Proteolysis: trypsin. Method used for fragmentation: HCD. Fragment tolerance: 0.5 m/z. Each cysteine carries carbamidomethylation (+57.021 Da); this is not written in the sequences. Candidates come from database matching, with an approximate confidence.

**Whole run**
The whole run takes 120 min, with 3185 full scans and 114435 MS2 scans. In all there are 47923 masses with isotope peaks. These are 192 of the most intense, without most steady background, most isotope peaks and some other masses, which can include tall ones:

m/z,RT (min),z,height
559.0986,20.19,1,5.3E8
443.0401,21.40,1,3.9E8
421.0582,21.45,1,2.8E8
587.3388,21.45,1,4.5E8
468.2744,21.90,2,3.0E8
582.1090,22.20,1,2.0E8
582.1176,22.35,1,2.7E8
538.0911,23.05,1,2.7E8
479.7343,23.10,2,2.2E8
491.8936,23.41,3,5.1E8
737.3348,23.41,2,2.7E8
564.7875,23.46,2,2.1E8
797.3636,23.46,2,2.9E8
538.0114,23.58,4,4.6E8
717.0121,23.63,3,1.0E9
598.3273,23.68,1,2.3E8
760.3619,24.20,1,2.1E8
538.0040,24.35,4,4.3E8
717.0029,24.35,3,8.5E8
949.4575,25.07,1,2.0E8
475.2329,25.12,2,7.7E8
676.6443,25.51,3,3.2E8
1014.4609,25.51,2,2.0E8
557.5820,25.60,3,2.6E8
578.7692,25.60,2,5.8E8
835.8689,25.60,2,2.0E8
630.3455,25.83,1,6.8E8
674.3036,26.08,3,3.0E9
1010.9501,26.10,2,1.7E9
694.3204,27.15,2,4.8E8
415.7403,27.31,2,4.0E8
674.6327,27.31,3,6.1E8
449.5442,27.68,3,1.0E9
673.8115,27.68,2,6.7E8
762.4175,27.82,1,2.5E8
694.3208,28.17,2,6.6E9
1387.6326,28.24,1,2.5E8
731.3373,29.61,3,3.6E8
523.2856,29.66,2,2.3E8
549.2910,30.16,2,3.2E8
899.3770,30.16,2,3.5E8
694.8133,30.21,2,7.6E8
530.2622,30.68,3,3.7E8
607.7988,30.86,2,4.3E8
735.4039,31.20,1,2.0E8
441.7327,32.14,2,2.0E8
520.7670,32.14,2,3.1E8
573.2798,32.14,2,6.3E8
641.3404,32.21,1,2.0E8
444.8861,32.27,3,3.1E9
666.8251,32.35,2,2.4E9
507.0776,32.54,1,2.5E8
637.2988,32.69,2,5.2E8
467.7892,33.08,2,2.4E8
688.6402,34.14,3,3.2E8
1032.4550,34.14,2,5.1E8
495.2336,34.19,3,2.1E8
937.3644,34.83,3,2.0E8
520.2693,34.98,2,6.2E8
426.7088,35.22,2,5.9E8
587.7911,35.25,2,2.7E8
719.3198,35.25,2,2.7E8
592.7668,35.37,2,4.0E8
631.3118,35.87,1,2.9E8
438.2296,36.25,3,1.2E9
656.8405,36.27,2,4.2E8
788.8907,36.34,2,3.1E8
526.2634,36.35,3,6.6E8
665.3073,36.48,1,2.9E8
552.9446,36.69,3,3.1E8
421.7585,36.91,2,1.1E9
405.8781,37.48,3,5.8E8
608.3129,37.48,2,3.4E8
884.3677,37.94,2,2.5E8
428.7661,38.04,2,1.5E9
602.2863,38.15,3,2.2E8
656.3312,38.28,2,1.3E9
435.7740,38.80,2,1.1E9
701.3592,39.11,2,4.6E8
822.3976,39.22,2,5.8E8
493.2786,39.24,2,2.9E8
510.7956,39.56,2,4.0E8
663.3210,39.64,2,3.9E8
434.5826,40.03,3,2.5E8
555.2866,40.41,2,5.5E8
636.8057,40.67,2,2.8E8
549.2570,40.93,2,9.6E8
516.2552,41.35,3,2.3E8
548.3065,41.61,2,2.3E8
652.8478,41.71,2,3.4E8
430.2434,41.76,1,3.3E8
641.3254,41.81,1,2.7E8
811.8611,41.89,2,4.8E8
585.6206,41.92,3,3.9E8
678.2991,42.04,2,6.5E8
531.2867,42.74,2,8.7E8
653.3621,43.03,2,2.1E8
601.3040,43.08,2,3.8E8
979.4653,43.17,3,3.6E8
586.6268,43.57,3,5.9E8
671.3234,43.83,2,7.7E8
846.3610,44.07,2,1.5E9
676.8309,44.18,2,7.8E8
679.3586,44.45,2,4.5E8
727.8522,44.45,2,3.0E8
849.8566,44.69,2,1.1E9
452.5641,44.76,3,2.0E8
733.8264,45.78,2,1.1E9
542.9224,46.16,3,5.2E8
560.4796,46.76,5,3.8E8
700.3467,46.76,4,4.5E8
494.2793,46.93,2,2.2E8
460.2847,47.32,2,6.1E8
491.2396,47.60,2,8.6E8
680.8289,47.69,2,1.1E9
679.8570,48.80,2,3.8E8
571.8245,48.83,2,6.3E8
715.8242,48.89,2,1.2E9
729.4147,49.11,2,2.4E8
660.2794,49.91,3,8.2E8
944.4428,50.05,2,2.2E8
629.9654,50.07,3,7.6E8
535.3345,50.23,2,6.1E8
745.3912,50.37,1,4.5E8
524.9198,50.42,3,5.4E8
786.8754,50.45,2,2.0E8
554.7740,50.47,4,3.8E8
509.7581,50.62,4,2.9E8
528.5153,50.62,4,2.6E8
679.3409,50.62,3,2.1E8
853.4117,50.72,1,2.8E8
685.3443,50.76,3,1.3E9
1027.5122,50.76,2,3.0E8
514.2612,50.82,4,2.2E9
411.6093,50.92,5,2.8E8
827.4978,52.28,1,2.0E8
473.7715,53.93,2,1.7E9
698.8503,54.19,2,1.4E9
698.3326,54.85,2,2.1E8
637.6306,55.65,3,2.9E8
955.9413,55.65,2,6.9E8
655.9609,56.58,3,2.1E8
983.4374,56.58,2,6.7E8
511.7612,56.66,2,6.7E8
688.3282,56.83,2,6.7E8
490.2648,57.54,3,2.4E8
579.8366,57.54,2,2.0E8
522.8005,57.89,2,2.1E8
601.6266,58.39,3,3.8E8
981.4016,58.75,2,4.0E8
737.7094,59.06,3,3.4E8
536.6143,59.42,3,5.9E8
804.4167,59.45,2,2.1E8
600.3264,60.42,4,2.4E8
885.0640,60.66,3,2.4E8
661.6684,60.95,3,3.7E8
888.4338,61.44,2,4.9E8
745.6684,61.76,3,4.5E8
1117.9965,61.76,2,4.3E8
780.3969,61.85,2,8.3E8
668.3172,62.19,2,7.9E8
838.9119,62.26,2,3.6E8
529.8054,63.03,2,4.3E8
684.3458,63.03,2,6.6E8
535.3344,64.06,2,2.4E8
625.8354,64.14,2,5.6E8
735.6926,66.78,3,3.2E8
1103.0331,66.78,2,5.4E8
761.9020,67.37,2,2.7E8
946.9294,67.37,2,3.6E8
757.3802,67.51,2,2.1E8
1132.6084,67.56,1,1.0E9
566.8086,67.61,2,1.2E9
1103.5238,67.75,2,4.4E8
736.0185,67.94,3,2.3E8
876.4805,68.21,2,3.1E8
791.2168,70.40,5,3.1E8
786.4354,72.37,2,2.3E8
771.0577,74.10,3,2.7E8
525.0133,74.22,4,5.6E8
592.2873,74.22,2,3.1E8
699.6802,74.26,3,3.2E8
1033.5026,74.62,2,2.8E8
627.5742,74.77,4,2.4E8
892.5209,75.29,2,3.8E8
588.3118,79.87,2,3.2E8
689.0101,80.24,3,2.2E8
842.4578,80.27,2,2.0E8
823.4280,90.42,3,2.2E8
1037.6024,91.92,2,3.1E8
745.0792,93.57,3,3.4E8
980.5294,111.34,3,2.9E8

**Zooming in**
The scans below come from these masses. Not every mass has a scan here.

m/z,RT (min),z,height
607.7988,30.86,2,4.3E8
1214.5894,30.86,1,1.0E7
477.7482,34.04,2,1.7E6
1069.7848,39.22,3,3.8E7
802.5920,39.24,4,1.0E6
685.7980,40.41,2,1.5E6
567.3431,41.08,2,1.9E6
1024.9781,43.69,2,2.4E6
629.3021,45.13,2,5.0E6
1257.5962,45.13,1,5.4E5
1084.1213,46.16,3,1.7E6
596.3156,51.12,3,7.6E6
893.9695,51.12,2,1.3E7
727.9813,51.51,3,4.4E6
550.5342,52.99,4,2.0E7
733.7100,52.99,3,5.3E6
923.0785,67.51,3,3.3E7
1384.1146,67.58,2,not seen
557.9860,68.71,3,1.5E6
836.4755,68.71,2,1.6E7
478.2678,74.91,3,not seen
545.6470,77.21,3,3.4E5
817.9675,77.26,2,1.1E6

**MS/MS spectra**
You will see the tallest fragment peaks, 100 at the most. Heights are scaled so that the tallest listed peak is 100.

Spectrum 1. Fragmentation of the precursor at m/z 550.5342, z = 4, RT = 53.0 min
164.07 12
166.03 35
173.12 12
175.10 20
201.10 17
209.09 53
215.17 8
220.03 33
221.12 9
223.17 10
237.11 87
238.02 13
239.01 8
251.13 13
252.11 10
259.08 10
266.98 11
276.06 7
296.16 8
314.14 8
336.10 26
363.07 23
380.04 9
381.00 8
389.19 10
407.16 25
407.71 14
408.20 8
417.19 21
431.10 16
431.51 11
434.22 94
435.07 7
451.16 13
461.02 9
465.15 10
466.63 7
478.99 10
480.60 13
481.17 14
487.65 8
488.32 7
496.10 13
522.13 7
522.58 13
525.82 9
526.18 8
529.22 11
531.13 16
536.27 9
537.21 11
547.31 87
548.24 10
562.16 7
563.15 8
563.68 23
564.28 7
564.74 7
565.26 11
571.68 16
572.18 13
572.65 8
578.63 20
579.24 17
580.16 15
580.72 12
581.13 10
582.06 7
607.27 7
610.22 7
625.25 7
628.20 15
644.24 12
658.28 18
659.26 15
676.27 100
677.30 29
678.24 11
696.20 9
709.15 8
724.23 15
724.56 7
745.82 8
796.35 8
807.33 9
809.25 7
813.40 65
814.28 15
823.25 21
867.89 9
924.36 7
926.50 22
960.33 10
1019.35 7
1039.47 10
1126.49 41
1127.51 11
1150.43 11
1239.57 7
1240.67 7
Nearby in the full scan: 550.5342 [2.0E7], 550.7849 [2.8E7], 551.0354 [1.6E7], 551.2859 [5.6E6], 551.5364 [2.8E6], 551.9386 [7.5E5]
Peak labels: 175.10 (y1) | 276.06 (y2) | 363.07 (y3) | 434.22 (y4) | 547.31 (y5) | 676.27 (y6) | 813.40 (y7) | 407.16 (y7++) | 926.50 (y8) | 1039.47 (y9) | 1126.49 (y10) | 1239.57 (y11) | 745.82 (y13++) | 867.89 (y15++) | 237.11 (b2) | 336.10 (b3) | 465.15 (b4) | 823.25 (b7) | 960.33 (b8) | 537.21 (b9++) | 580.72 (b10++) | 259.08 (y2-NH3) | 417.19 (y4-NH3) | 796.35 (y7-NH3) | 562.16 (b5-H2O) | 209.09 (a2) | 435.07 (y4 isotope) | 548.24 (y5 isotope) | 677.30 (y6 isotope) | 814.28 (y7 isotope) | 1127.51 (y10 isotope)
Leading candidate: VHVEDENHISLLHELASTR, 0.99

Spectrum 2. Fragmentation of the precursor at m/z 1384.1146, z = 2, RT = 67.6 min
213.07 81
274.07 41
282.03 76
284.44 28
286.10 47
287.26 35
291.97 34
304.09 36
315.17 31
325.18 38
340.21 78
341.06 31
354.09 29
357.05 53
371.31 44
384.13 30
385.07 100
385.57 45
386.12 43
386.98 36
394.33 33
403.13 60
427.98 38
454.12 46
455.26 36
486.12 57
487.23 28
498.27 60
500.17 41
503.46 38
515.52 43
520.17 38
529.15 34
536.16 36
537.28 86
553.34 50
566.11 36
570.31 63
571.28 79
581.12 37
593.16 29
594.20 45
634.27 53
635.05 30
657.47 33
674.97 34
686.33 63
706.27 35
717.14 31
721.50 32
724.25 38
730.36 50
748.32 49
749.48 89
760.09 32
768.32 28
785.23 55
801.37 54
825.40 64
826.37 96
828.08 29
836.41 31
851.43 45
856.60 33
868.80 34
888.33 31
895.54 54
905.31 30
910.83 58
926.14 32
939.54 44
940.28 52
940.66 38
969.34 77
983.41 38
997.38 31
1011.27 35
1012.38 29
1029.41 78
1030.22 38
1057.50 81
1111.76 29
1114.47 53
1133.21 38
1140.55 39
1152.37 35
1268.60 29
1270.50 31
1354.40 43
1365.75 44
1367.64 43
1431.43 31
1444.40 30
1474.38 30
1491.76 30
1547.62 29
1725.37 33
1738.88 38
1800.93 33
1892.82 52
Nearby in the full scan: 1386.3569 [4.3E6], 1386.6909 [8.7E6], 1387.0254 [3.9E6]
Peak labels: 304.09 (y2) | 724.25 (y6) | 825.40 (y7) | 940.28 (y8) | 1367.64 (y12) | 1738.88 (y15) | 828.08 (b7) | 1029.41 (b9) | 905.31 (b16-H2O++) | 1011.27 (y9 or b9-H2O) | 1030.22 (b9 isotope)
Leading candidate: AYEEDYGSNLEEDIKADTSGYLER, 0.90

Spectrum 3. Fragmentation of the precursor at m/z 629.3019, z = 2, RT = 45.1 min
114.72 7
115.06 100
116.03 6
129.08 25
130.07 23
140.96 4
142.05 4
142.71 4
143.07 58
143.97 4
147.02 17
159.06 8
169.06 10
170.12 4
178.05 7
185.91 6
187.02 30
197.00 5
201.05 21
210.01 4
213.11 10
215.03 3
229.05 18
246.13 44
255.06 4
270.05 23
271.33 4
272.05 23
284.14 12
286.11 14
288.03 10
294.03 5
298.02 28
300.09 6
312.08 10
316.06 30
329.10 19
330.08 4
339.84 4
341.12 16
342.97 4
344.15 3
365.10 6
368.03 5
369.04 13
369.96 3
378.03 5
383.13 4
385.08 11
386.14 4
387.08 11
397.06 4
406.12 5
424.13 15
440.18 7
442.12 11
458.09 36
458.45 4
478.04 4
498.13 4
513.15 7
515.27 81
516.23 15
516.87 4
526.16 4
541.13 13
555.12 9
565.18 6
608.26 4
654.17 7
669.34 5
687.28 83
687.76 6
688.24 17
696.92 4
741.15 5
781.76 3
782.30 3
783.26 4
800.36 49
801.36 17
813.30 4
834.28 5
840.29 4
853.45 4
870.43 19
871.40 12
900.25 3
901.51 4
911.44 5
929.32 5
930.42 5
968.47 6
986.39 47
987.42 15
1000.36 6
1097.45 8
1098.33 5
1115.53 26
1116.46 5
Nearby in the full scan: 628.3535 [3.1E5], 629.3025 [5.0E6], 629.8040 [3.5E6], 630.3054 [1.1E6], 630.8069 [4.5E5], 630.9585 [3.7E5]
Peak labels: 147.02 (y1) | 246.13 (y2) | 515.27 (y5) | 316.06 (y6++) | 687.28 (y7) | 800.36 (y8) | 929.32 (y9) | 986.39 (y10) | 1115.53 (y11) | 143.07 (b1) | 272.05 (b2) | 329.10 (b3) | 458.09 (b4) | 129.08 (y1-H2O) | 229.05 (y2-NH3) | 669.34 (y7-H2O) | 911.44 (y9-H2O) | 968.47 (y10-H2O) | 1097.45 (y11-H2O) | 312.08 (b3-NH3) | 115.06 (a1) | 516.23 (y5 isotope) | 801.36 (y8 isotope) | 987.42 (y10 isotope) | 1098.33 (y11-H2O isotope) | 1116.46 (y11 isotope)
Leading candidate: [+43.0058]-VEGELGDGPDVK, 0.85 / anything else, 0.15

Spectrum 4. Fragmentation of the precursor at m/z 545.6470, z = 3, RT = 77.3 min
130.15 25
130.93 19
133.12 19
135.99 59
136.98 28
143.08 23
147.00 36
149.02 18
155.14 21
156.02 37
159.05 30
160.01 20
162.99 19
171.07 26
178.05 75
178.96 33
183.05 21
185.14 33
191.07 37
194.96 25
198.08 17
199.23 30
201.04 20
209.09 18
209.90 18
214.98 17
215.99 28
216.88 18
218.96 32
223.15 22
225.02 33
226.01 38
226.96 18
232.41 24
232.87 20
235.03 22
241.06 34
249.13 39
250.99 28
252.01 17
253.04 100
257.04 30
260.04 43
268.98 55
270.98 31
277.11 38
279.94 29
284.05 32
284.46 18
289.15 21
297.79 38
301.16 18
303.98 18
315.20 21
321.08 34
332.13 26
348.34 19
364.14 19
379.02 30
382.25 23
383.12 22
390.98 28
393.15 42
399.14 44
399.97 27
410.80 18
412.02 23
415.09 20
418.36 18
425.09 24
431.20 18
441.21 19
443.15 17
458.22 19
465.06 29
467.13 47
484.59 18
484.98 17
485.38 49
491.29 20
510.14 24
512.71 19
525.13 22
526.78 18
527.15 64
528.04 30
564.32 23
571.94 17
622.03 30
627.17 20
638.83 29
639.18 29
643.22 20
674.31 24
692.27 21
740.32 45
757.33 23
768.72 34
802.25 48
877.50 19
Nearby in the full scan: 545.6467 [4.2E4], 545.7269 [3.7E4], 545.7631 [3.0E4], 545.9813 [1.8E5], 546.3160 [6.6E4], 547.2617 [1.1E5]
Peak labels: 156.02 (y1) | 253.04 (y2) | 527.15 (y9++) | 768.72 (y14++) | 639.18 (b7) | 802.25 (b8) | 458.22 (b9++) | 740.32 (b14++) | 135.99 (Y immonium)
Leading candidate: VPLSANGYLLLIQPH, 0.98

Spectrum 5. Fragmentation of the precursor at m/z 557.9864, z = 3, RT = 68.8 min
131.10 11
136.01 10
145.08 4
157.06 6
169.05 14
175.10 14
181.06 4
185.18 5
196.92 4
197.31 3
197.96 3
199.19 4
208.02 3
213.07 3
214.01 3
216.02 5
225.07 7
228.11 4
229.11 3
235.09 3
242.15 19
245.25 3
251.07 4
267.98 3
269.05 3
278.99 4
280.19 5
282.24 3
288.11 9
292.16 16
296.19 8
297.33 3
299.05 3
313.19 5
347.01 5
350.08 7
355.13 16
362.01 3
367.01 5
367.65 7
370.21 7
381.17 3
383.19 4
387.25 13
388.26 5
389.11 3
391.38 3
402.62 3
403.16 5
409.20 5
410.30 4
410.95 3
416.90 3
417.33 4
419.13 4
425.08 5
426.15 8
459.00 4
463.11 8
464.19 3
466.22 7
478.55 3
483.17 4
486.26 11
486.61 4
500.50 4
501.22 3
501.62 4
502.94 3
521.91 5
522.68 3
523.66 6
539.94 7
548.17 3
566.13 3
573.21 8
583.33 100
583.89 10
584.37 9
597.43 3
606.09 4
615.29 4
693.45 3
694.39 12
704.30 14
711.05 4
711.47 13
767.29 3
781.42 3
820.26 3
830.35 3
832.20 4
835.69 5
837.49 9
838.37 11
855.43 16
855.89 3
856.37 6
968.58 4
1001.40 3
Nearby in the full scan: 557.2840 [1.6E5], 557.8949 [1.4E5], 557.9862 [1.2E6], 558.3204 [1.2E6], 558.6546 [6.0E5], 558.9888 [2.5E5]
Peak labels: 175.10 (y1) | 288.11 (y2) | 387.25 (y3) | 486.26 (y4) | 583.33 (y5) | 292.16 (y5++) | 711.47 (y6) | 855.43 (y8) | 968.58 (y9) | 242.15 (b2) | 355.13 (b3) | 426.15 (b4) | 704.30 (b6) | 694.39 (y6-NH3) | 838.37 (y8-NH3) | 225.07 (b2-NH3) | 136.01 (Y immonium)
Leading candidate: LQLAYDLGSQPVVLR, 0.99

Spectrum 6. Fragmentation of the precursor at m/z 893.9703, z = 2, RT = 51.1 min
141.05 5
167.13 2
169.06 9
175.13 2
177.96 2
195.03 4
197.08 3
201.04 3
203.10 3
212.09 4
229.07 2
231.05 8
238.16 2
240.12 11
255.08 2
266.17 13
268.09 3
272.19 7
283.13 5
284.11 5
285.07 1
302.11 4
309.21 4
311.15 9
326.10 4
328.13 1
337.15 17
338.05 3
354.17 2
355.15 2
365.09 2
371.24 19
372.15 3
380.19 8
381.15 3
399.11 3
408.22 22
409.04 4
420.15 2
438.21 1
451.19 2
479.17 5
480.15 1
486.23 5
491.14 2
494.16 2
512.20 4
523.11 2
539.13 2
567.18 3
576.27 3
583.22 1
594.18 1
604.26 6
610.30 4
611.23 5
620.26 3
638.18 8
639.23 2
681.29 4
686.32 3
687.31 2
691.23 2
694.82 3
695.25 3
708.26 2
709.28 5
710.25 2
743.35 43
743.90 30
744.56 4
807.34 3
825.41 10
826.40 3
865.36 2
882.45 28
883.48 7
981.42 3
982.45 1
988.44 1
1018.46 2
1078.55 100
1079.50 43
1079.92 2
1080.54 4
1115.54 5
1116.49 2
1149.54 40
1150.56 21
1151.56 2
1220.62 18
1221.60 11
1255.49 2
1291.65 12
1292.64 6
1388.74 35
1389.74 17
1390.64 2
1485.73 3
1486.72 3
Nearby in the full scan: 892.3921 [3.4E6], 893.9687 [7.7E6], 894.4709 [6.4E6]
Peak labels: 175.13 (y1) | 272.19 (y2) | 371.24 (y3) | 486.23 (y4) | 686.32 (y6) | 882.45 (y8) | 981.42 (y9) | 1078.55 (y10) | 1149.54 (y11) | 1220.62 (y12) | 1291.65 (y13) | 1388.74 (y14) | 694.82 (y14++) | 1485.73 (y15) | 743.35 (y15++) | 231.05 (b2) | 302.11 (b3) | 399.11 (b4) | 567.18 (b6) | 638.18 (b7) | 709.28 (b8) | 255.08 (y2-NH3) | 865.36 (y8-NH3) | 479.17 (b5-NH3) | 620.26 (b7-H2O) | 691.23 (b8-H2O) | 203.10 (a2) | 610.30 (a7) | 681.29 (a8) | 372.15 (y3 isotope) | 480.15 (b5-NH3 isotope) | 639.23 (b7 isotope) | 710.25 (b8 isotope) | 883.48 (y8 isotope) | 982.45 (y9 isotope) | 1079.50 (y10 isotope) | 1150.56 (y11 isotope) | 1221.60 (y12 isotope) | 1292.64 (y13 isotope) | 1389.74 (y14 isotope) | 1486.72 (y15 isotope)
Leading candidate: TEAPPAAAPVPVAEDVPR, 0.99

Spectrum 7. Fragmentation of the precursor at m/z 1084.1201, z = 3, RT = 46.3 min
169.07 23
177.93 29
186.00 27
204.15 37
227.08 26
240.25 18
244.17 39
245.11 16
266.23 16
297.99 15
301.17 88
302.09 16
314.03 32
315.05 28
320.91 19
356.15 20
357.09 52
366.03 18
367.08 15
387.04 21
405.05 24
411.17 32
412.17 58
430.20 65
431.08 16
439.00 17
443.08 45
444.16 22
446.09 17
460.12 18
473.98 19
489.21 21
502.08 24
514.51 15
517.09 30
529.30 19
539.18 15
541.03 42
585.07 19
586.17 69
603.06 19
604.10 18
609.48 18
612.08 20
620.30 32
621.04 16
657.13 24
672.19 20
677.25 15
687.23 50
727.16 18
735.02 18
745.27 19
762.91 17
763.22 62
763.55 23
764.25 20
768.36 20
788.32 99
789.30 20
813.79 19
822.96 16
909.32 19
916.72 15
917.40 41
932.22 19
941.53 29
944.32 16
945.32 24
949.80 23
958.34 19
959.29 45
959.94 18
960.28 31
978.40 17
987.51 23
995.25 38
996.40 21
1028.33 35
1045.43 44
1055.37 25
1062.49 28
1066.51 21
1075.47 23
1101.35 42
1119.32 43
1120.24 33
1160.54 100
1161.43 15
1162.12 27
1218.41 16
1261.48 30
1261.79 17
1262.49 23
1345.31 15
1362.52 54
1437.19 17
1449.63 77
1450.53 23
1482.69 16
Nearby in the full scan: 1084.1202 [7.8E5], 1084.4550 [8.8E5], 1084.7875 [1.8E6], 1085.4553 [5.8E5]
Peak labels: 244.17 (y2) | 301.17 (y3) | 430.20 (y4) | 529.30 (y5) | 586.17 (y6) | 687.23 (y7) | 788.32 (y8) | 917.40 (y9) | 1045.43 (y10) | 1160.54 (y11) | 1261.48 (y12) | 1362.52 (y13) | 1449.63 (y14) | 1075.47 (y20++) | 745.27 (b6) | 1101.35 (b9) | 945.32 (b16++) | 227.08 (y2-NH3) | 727.16 (b6-H2O) | 995.25 (b17++ or y19++) | 431.08 (y4 isotope) | 789.30 (y8 isotope) | 1161.43 (y11 isotope) | 1450.53 (y14 isotope)
Leading candidate: [+43.0058]-VPTDECCPVCPEGQESTTDQETTGVEGPK, 0.35 / anything else, 0.65

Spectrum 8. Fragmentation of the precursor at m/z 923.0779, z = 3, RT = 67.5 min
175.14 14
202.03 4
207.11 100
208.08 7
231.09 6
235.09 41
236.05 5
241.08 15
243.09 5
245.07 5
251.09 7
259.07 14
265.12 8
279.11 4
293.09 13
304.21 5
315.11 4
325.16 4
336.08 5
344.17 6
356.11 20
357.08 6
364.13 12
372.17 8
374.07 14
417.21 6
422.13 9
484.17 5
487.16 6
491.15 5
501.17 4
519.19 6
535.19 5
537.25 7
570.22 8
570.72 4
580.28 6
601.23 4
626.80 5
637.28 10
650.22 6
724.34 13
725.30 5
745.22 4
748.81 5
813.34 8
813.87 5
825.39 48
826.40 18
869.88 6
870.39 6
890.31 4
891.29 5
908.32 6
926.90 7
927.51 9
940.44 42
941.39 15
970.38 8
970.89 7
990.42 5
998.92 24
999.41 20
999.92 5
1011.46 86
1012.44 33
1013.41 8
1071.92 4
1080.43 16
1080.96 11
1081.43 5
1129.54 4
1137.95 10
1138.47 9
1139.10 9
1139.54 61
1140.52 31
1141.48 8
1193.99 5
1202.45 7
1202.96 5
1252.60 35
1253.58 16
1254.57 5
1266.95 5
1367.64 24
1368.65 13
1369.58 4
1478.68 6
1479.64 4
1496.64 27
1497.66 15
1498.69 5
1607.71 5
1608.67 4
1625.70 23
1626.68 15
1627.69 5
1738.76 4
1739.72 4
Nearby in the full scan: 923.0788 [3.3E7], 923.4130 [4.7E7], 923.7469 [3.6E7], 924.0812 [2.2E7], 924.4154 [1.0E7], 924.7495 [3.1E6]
The same neutral mass as scan 2, in a different charge state and at about the same time. Recurring here: scan 2's y2, y6, y7, y8 and y12.
Peak labels: 175.14 (y1) | 304.21 (y2) | 417.21 (y3) | 580.28 (y4) | 637.28 (y5) | 724.34 (y6) | 825.39 (y7) | 940.44 (y8) | 1011.46 (y9) | 1139.54 (y10) | 570.22 (y10++) | 1252.60 (y11) | 626.80 (y11++) | 1367.64 (y12) | 1496.64 (y13) | 748.81 (y13++) | 1625.70 (y14) | 813.34 (y14++) | 926.90 (y16++) | 970.38 (y17++) | 998.92 (y18++) | 1080.43 (y19++) | 1137.95 (y20++) | 1202.45 (y21++) | 1266.95 (y22++) | 235.09 (b2) | 364.13 (b3) | 1478.68 (y13-H2O) | 1607.71 (y14-H2O) | 207.11 (a2) | 336.08 (a3) | 725.30 (y6 isotope) | 826.40 (y7 isotope) | 941.39 (y8 isotope) | 1012.44 (y9 isotope) | 1140.52 (y10 isotope) | 1253.58 (y11 isotope) | 1368.65 (y12 isotope) | 1497.66 (y13 isotope) | 1608.67 (y14-H2O isotope) | 1626.68 (y14 isotope)
Leading candidate: AYEEDYGSNLEEDIKADTSGYLER, 0.99

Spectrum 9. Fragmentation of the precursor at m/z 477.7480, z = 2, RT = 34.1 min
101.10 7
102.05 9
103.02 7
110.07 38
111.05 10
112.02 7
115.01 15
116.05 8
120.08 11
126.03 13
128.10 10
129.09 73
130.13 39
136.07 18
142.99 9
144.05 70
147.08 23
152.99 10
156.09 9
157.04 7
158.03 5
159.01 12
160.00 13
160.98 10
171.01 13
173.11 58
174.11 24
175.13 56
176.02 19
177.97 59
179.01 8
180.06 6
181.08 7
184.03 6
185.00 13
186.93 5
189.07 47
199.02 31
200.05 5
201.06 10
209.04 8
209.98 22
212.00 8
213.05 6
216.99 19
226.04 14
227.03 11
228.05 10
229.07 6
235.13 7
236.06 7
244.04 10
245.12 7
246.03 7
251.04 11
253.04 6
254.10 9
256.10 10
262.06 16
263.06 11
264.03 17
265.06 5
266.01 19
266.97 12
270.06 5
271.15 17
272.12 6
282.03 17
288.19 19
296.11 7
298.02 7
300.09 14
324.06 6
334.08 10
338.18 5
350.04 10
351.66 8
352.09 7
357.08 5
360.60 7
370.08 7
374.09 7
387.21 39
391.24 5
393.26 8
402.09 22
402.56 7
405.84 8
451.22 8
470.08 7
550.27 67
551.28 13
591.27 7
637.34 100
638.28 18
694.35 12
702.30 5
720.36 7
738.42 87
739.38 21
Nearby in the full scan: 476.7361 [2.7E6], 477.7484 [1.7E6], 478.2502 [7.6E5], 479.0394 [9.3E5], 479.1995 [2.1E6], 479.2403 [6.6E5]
Peak labels: 175.13 (y1) | 288.19 (y2) | 387.21 (y3) | 550.27 (y4) | 637.34 (y5) | 738.42 (y6) | 216.99 (b2) | 271.15 (y2-NH3) | 720.36 (y6-H2O) | 199.02 (b2-H2O) | 300.09 (b3-H2O) | 189.07 (a2) | 136.07 (Y immonium) | 551.28 (y4 isotope) | 638.28 (y5 isotope) | 739.38 (y6 isotope)
Leading candidate: DTTSYVLR, 0.99

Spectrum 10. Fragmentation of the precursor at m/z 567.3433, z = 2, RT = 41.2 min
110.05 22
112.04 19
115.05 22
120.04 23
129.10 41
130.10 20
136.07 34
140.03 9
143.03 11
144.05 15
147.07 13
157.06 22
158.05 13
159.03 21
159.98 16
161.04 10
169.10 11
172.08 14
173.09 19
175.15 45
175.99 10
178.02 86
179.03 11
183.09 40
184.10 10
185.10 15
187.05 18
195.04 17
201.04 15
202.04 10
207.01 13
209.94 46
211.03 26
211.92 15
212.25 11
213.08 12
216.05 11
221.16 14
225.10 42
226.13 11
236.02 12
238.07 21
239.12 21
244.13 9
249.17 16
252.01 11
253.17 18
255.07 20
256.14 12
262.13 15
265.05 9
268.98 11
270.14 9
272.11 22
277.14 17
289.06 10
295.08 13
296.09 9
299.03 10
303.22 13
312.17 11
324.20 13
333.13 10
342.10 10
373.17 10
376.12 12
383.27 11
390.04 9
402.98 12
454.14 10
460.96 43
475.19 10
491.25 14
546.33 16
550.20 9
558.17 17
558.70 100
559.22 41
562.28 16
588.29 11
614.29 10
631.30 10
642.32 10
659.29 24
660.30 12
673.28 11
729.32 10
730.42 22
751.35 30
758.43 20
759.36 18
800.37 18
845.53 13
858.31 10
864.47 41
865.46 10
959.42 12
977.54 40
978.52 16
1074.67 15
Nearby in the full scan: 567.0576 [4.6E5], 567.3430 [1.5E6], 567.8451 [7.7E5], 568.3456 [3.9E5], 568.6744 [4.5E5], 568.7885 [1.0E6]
Peak labels: 175.15 (y1) | 289.06 (y2) | 376.12 (y3) | 475.19 (y4) | 588.29 (y5) | 751.35 (y6) | 864.47 (y7) | 977.54 (y8) | 270.14 (b2) | 383.27 (b3) | 546.33 (b4) | 758.43 (b6) | 845.53 (b7) | 157.06 (y1-H2O) | 272.11 (y2-NH3) | 253.17 (b2-NH3) | 642.32 (b5-NH3) | 129.10 (a1) | 558.70 (precursor-H2O++) | 559.22 (precursor-NH3++) | 136.07 (Y immonium) | 865.46 (y7 isotope) | 978.52 (y8 isotope)
Leading candidate: RLIYLVSNR, 0.99

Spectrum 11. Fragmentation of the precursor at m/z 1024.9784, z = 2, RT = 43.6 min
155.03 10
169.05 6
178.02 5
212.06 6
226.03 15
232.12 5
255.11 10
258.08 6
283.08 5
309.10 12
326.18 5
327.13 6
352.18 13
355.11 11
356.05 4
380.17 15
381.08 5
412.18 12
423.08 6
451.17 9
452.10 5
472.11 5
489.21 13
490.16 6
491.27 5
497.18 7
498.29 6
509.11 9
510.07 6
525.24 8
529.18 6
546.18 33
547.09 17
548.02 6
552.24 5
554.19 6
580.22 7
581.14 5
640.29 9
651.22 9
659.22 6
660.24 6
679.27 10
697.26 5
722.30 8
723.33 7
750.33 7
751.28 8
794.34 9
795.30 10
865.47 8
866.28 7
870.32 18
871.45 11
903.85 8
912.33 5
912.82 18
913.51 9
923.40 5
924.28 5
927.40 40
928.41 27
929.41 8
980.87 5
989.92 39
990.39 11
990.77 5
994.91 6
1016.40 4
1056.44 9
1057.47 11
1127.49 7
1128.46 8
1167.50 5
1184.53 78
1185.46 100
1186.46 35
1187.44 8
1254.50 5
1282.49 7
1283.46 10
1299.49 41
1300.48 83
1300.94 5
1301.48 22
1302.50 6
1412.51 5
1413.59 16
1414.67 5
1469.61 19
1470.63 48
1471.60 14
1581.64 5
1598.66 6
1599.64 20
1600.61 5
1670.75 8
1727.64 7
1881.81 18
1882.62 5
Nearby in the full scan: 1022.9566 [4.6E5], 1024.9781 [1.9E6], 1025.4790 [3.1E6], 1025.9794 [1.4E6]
Peak labels: 232.12 (y2) | 489.21 (y4) | 546.18 (y5) | 659.22 (y6) | 870.32 (y8) | 927.40 (y9) | 1056.44 (y10) | 1127.49 (y11) | 1184.53 (y12) | 1299.49 (y13) | 1412.51 (y14) | 1469.61 (y15) | 1598.66 (y16) | 912.82 (y19++) | 989.92 (y21++) | 169.05 (b2) | 226.03 (b3) | 380.17 (b5) | 451.17 (b6) | 580.22 (b7) | 750.33 (b9) | 865.47 (b10) | 472.11 (y4-NH3) | 529.18 (y5-NH3) | 1167.50 (y12-NH3) | 1282.49 (y13-NH3) | 1581.64 (y16-NH3) | 352.18 (a5) | 423.08 (a6) | 552.24 (a7) | 722.30 (a9) | 381.08 (b5 isotope) | 871.45 (y8 isotope) | 928.41 (y9 isotope)
Leading candidate: APGPGAEGLDGAEGPNLGPCGR, 0.99

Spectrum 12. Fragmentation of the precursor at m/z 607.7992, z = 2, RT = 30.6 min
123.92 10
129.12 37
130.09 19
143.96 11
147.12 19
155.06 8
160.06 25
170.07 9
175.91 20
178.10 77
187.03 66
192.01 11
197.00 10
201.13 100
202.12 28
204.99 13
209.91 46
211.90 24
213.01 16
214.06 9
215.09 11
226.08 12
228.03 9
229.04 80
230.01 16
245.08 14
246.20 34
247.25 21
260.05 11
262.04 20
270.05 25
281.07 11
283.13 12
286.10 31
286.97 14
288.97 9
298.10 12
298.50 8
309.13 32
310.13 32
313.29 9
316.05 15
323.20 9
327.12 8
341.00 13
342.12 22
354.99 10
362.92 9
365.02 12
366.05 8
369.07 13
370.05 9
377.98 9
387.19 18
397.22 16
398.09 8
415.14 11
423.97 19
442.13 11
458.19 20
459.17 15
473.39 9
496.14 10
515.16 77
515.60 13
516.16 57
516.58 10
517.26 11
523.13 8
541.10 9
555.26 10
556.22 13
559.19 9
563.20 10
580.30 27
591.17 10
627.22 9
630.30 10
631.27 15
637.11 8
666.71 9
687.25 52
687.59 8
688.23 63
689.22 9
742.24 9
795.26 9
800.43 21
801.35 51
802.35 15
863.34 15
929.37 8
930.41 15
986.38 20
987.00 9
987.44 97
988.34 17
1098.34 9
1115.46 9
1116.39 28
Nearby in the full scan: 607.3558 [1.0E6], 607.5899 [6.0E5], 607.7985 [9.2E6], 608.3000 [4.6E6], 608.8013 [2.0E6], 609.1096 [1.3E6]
Compared with scan 3, the neutral mass is about 43.01 Da lighter. Recurring here: scan 3's y1, y2, y5, y7, y8, y9, y10 and y11. Shifted by that mass: that scan's b2 to 229.04, b3 to 286.10, b4 to 415.14.
Peak labels: 147.12 (y1) | 246.20 (y2) | 458.19 (y4) | 515.16 (y5) | 630.30 (y6) | 687.25 (y7) | 800.43 (y8) | 929.37 (y9) | 986.38 (y10) | 1115.46 (y11) | 229.04 (b2) | 286.10 (b3) | 415.14 (b4) | 129.12 (y1-H2O) | 397.22 (b4-H2O) | 201.13 (a2) | 387.19 (a4)
Leading candidate: VEGELGDGPDVK, 0.99

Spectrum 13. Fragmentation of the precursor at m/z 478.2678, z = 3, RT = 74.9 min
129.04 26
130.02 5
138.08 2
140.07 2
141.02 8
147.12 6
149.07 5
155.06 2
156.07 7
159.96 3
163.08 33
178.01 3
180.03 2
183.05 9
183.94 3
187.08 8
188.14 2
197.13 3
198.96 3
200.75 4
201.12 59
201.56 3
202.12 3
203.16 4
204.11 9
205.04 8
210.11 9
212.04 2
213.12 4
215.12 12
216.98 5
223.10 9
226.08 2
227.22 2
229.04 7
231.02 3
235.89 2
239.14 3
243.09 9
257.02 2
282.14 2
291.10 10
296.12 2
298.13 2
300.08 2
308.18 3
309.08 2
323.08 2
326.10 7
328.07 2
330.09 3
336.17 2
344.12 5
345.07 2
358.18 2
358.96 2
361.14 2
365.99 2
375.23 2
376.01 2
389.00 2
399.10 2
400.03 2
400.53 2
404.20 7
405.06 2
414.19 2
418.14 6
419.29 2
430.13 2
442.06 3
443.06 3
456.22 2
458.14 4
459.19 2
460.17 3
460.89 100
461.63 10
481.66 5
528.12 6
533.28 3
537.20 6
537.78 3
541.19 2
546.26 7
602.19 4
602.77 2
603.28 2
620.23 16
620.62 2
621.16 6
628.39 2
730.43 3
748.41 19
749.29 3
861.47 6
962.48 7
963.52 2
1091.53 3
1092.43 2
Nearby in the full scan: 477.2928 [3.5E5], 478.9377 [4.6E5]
Peak labels: 147.12 (y1) | 204.11 (y2) | 291.10 (y3) | 404.20 (y4) | 533.28 (y5) | 620.23 (y6) | 748.41 (y7) | 861.47 (y8) | 962.48 (y9) | 1091.53 (y10) | 546.26 (y10++) | 602.77 (y11++) | 229.04 (b2) | 129.04 (y1-H2O) | 187.08 (y2-NH3) | 201.12 (a2) | 405.06 (y4 isotope) | 749.29 (y7 isotope) | 963.52 (y9 isotope) | 1092.43 (y10 isotope)
Leading candidate: DLIETLKSELSGK, 0.99

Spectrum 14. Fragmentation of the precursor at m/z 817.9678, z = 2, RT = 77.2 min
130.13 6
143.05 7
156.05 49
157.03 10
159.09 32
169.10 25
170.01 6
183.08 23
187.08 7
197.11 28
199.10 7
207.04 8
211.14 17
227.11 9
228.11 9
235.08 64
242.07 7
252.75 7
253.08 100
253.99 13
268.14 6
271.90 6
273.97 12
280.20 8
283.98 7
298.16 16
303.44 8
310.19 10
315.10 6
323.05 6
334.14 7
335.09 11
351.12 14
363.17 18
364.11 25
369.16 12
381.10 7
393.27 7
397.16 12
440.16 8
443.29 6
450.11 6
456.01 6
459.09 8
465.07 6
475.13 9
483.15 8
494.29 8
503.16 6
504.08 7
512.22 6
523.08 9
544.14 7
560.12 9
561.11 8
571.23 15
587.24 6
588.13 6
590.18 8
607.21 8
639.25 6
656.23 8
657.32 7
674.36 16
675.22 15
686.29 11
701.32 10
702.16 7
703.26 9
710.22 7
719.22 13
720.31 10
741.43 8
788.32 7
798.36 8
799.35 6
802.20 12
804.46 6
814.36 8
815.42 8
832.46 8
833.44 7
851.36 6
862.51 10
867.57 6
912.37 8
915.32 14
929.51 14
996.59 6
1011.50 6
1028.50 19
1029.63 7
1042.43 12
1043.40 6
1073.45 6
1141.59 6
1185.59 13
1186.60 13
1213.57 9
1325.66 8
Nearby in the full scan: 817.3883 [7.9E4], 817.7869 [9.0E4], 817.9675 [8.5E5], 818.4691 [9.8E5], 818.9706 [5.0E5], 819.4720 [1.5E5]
The same neutral mass as scan 4, at another charge and at about the same time. Shared peaks include scan 4's b7, b8, y1 and y2.
Peak labels: 156.05 (y1) | 253.08 (y2) | 381.10 (y3) | 494.29 (y4) | 607.21 (y5) | 996.59 (y8) | 1325.66 (y12) | 197.11 (b2) | 310.19 (b3) | 397.16 (b4) | 639.25 (b7) | 802.20 (b8) | 915.32 (b9) | 1028.50 (b10) | 1141.59 (b11) | 235.08 (y2-H2O) | 363.17 (y3-H2O) | 364.11 (y3-NH3) | 815.42 (y7-H2O) | 1011.50 (b10-NH3) | 169.10 (a2) | 369.16 (a4) | 440.16 (a5) | 1029.63 (b10 isotope)
Leading candidate: VPLSANGYLLLIQPH, 0.99

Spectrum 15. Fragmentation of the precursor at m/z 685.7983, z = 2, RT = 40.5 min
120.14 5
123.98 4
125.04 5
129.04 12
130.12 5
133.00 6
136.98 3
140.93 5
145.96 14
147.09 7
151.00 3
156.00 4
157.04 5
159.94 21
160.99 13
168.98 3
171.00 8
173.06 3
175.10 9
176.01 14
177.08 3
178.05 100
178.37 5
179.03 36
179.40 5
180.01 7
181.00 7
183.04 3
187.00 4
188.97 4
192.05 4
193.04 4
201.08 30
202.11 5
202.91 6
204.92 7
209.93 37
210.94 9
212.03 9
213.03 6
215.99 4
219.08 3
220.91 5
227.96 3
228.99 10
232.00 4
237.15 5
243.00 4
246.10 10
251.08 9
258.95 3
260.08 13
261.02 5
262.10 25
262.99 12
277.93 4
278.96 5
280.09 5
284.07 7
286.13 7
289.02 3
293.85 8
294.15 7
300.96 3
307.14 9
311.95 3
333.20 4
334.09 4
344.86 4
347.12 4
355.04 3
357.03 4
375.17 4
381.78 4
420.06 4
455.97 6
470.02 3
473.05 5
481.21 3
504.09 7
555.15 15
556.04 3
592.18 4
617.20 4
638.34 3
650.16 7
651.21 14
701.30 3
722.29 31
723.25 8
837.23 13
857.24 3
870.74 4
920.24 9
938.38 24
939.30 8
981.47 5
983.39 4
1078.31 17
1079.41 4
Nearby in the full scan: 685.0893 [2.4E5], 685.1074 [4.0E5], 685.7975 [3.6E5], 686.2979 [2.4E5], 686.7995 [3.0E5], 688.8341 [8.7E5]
Peak labels: 175.10 (y1) | 246.10 (y2) | 375.17 (y3) | 504.09 (y4) | 651.21 (y5) | 722.29 (y6) | 837.23 (y7) | 938.38 (y8) | 228.99 (b2) | 286.13 (b3) | 157.04 (y1-H2O) | 212.03 (b2-NH3) | 201.08 (a2) | 723.25 (y6 isotope) | 939.30 (y8 isotope)
Leading candidate: DLGM[+15.9949]TDAFEEAR, 0.99

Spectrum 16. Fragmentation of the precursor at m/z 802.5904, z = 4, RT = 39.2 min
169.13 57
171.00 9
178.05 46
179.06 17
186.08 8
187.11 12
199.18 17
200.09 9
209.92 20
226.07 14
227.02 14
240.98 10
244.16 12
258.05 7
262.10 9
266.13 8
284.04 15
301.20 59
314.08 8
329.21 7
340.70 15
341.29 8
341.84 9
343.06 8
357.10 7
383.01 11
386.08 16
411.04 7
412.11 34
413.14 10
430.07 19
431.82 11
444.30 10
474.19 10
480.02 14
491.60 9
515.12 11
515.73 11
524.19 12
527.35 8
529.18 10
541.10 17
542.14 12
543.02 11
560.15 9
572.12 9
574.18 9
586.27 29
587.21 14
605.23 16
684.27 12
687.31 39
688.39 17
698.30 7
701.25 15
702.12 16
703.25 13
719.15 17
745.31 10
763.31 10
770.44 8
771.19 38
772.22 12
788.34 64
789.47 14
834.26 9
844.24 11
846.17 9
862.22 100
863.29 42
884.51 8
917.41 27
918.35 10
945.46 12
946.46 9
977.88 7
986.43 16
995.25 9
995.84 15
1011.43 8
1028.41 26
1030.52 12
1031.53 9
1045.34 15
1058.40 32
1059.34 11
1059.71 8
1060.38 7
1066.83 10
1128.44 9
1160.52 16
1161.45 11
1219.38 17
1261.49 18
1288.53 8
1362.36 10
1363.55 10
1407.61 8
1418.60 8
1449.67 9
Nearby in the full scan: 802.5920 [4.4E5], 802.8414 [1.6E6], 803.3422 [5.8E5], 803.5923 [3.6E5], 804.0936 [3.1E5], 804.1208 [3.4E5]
Peak labels: 244.16 (y2) | 301.20 (y3) | 430.07 (y4) | 529.18 (y5) | 586.27 (y6) | 687.31 (y7) | 788.34 (y8) | 917.41 (y9) | 1045.34 (y10) | 1160.52 (y11) | 1449.67 (y14) | 862.22 (b7) | 1058.40 (b9) | 226.07 (y2-H2O) | 1028.41 (y10-NH3) | 524.19 (b5-H2O) | 844.24 (b7-H2O) | 169.13 (a2) | 834.26 (a7) | 1261.49 (y12 or b22++) | 587.21 (y6 isotope) | 688.39 (y7 isotope) | 789.47 (y8 isotope) | 863.29 (b7 isotope) | 918.35 (y9 isotope) | 1059.34 (b9 isotope) | 1161.45 (y11 isotope)
Leading candidate: VPTDECCPVCPEGQESTTDQETTGVEGPK, 0.99

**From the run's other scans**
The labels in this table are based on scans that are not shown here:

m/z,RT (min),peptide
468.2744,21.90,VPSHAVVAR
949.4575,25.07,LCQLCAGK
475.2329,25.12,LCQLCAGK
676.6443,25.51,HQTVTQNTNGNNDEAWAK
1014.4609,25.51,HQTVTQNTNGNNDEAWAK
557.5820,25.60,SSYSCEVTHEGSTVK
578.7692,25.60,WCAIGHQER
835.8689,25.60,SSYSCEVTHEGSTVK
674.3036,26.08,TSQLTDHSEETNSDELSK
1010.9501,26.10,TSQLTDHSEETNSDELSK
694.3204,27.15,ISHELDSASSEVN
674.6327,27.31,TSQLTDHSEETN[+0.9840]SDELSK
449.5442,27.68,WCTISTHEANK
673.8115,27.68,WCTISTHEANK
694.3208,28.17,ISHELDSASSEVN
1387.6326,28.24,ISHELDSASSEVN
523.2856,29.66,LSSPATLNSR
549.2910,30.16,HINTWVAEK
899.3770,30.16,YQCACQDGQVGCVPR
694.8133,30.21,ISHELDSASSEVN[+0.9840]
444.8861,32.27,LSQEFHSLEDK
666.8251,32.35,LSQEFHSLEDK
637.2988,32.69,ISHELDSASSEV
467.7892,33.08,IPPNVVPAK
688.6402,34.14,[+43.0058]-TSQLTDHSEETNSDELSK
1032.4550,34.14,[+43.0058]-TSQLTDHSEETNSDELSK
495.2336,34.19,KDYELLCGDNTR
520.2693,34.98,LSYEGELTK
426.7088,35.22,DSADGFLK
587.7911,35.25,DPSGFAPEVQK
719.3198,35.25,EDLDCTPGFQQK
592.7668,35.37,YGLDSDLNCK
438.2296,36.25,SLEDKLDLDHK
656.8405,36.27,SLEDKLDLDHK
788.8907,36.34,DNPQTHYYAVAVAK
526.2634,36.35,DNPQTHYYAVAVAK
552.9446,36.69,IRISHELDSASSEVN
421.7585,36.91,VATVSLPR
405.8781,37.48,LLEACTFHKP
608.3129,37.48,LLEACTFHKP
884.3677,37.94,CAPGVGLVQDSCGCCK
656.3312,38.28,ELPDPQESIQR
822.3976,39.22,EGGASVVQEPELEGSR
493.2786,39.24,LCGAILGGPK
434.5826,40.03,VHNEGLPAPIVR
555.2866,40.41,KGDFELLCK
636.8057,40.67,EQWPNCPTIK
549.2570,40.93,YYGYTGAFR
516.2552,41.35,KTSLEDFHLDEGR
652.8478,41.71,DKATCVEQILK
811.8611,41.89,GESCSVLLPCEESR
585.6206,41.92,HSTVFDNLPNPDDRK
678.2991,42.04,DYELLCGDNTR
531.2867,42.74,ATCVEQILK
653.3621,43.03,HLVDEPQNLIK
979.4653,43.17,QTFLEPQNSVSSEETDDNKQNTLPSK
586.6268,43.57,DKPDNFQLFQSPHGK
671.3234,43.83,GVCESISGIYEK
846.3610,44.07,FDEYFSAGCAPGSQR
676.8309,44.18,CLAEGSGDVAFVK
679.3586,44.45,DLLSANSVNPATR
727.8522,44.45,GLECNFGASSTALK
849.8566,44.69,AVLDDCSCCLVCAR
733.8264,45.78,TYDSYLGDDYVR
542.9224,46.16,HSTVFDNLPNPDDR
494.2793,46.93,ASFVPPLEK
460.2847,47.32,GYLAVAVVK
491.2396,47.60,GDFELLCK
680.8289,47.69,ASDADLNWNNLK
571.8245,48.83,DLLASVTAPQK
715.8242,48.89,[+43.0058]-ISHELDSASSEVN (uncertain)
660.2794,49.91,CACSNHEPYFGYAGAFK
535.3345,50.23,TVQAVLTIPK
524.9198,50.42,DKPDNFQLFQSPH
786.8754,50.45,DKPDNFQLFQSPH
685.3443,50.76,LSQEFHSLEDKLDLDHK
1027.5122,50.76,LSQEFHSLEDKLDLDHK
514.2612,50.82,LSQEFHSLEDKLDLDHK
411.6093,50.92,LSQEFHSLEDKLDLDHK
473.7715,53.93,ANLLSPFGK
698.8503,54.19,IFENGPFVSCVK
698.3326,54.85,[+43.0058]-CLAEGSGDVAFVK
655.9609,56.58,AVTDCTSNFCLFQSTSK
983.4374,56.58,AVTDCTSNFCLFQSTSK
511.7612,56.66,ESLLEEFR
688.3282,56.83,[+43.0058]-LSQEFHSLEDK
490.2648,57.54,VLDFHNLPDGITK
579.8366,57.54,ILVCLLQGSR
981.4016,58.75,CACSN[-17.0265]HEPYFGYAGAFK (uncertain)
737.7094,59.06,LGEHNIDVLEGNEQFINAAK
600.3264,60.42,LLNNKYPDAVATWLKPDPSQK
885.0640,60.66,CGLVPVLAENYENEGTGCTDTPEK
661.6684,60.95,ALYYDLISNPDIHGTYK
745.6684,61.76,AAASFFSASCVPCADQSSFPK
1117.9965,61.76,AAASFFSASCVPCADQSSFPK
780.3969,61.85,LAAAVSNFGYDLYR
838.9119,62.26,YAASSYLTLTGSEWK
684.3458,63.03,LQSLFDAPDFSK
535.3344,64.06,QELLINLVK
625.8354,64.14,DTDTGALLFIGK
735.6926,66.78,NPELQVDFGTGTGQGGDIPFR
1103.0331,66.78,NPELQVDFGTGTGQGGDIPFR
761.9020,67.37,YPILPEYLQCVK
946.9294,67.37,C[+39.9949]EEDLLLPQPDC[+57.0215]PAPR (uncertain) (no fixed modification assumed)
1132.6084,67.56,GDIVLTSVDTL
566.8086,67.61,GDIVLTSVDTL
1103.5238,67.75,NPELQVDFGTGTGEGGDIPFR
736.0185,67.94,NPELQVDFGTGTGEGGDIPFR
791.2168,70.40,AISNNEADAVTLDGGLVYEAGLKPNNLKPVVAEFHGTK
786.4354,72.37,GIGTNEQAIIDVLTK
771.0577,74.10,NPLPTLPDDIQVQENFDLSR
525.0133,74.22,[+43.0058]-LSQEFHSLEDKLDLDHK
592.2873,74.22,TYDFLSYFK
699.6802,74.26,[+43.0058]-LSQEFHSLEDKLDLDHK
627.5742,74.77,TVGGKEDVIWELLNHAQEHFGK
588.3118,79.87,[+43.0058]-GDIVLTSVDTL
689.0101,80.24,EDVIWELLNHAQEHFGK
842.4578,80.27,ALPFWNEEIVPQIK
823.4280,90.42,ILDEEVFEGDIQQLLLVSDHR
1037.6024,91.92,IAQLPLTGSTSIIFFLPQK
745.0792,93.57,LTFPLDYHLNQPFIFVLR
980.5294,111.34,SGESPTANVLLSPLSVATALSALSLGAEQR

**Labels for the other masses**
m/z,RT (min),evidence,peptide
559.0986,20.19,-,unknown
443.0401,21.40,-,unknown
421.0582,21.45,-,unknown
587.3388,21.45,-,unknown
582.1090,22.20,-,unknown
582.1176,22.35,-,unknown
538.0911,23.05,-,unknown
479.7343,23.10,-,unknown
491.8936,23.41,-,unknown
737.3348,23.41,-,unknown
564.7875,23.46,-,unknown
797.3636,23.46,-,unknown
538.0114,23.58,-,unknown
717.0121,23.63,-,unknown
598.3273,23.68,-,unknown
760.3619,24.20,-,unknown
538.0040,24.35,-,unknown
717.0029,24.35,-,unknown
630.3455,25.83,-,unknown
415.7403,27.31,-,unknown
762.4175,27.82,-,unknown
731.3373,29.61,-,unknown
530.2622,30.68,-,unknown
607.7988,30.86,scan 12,VEGELGDGPDVK
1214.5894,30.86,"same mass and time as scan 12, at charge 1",VEGELGDGPDVK
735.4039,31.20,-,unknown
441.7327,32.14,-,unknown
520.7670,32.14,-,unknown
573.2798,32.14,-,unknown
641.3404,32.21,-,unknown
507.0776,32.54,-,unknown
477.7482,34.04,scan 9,DTTSYVLR
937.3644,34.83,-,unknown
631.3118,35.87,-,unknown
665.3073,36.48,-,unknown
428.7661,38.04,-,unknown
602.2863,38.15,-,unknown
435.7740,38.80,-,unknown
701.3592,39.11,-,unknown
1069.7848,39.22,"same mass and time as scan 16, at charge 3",VPTDECCPVCPEGQESTTDQETTGVEGPK
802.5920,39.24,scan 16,VPTDECCPVCPEGQESTTDQETTGVEGPK
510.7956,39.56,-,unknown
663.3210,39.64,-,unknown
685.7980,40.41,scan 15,DLGM[+15.9949]TDAFEEAR
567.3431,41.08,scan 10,RLIYLVSNR
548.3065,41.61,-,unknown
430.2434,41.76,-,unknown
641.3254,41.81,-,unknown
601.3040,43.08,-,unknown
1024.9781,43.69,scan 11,APGPGAEGLDGAEGPNLGPCGR
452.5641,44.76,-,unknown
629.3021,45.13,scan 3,[+43.0058]-VEGELGDGPDVK
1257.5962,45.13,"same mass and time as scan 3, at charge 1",[+43.0058]-VEGELGDGPDVK
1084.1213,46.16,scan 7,[+43.0058]-VPTDECCPVCPEGQESTTDQETTGVEGPK (only a guess)
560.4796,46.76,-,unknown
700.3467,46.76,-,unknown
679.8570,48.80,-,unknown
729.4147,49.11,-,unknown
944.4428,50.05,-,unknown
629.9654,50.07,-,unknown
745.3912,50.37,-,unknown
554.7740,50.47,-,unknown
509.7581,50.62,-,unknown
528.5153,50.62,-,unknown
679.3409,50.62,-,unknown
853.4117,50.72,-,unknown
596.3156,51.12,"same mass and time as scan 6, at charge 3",TEAPPAAAPVPVAEDVPR
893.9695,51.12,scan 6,TEAPPAAAPVPVAEDVPR
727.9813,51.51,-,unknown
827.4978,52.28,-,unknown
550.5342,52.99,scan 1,VHVEDENHISLLHELASTR
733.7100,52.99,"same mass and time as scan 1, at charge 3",VHVEDENHISLLHELASTR
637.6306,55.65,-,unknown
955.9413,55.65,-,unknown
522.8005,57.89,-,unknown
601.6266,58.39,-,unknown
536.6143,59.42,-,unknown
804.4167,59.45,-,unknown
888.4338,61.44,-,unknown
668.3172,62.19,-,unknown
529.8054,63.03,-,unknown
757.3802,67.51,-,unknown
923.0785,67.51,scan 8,AYEEDYGSNLEEDIKADTSGYLER
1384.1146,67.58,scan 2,AYEEDYGSNLEEDIKADTSGYLER
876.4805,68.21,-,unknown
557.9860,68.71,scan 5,LQLAYDLGSQPVVLR
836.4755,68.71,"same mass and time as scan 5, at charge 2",LQLAYDLGSQPVVLR
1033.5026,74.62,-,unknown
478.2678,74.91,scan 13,DLIETLKSELSGK
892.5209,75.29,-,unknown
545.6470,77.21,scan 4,VPLSANGYLLLIQPH
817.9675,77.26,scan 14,VPLSANGYLLLIQPH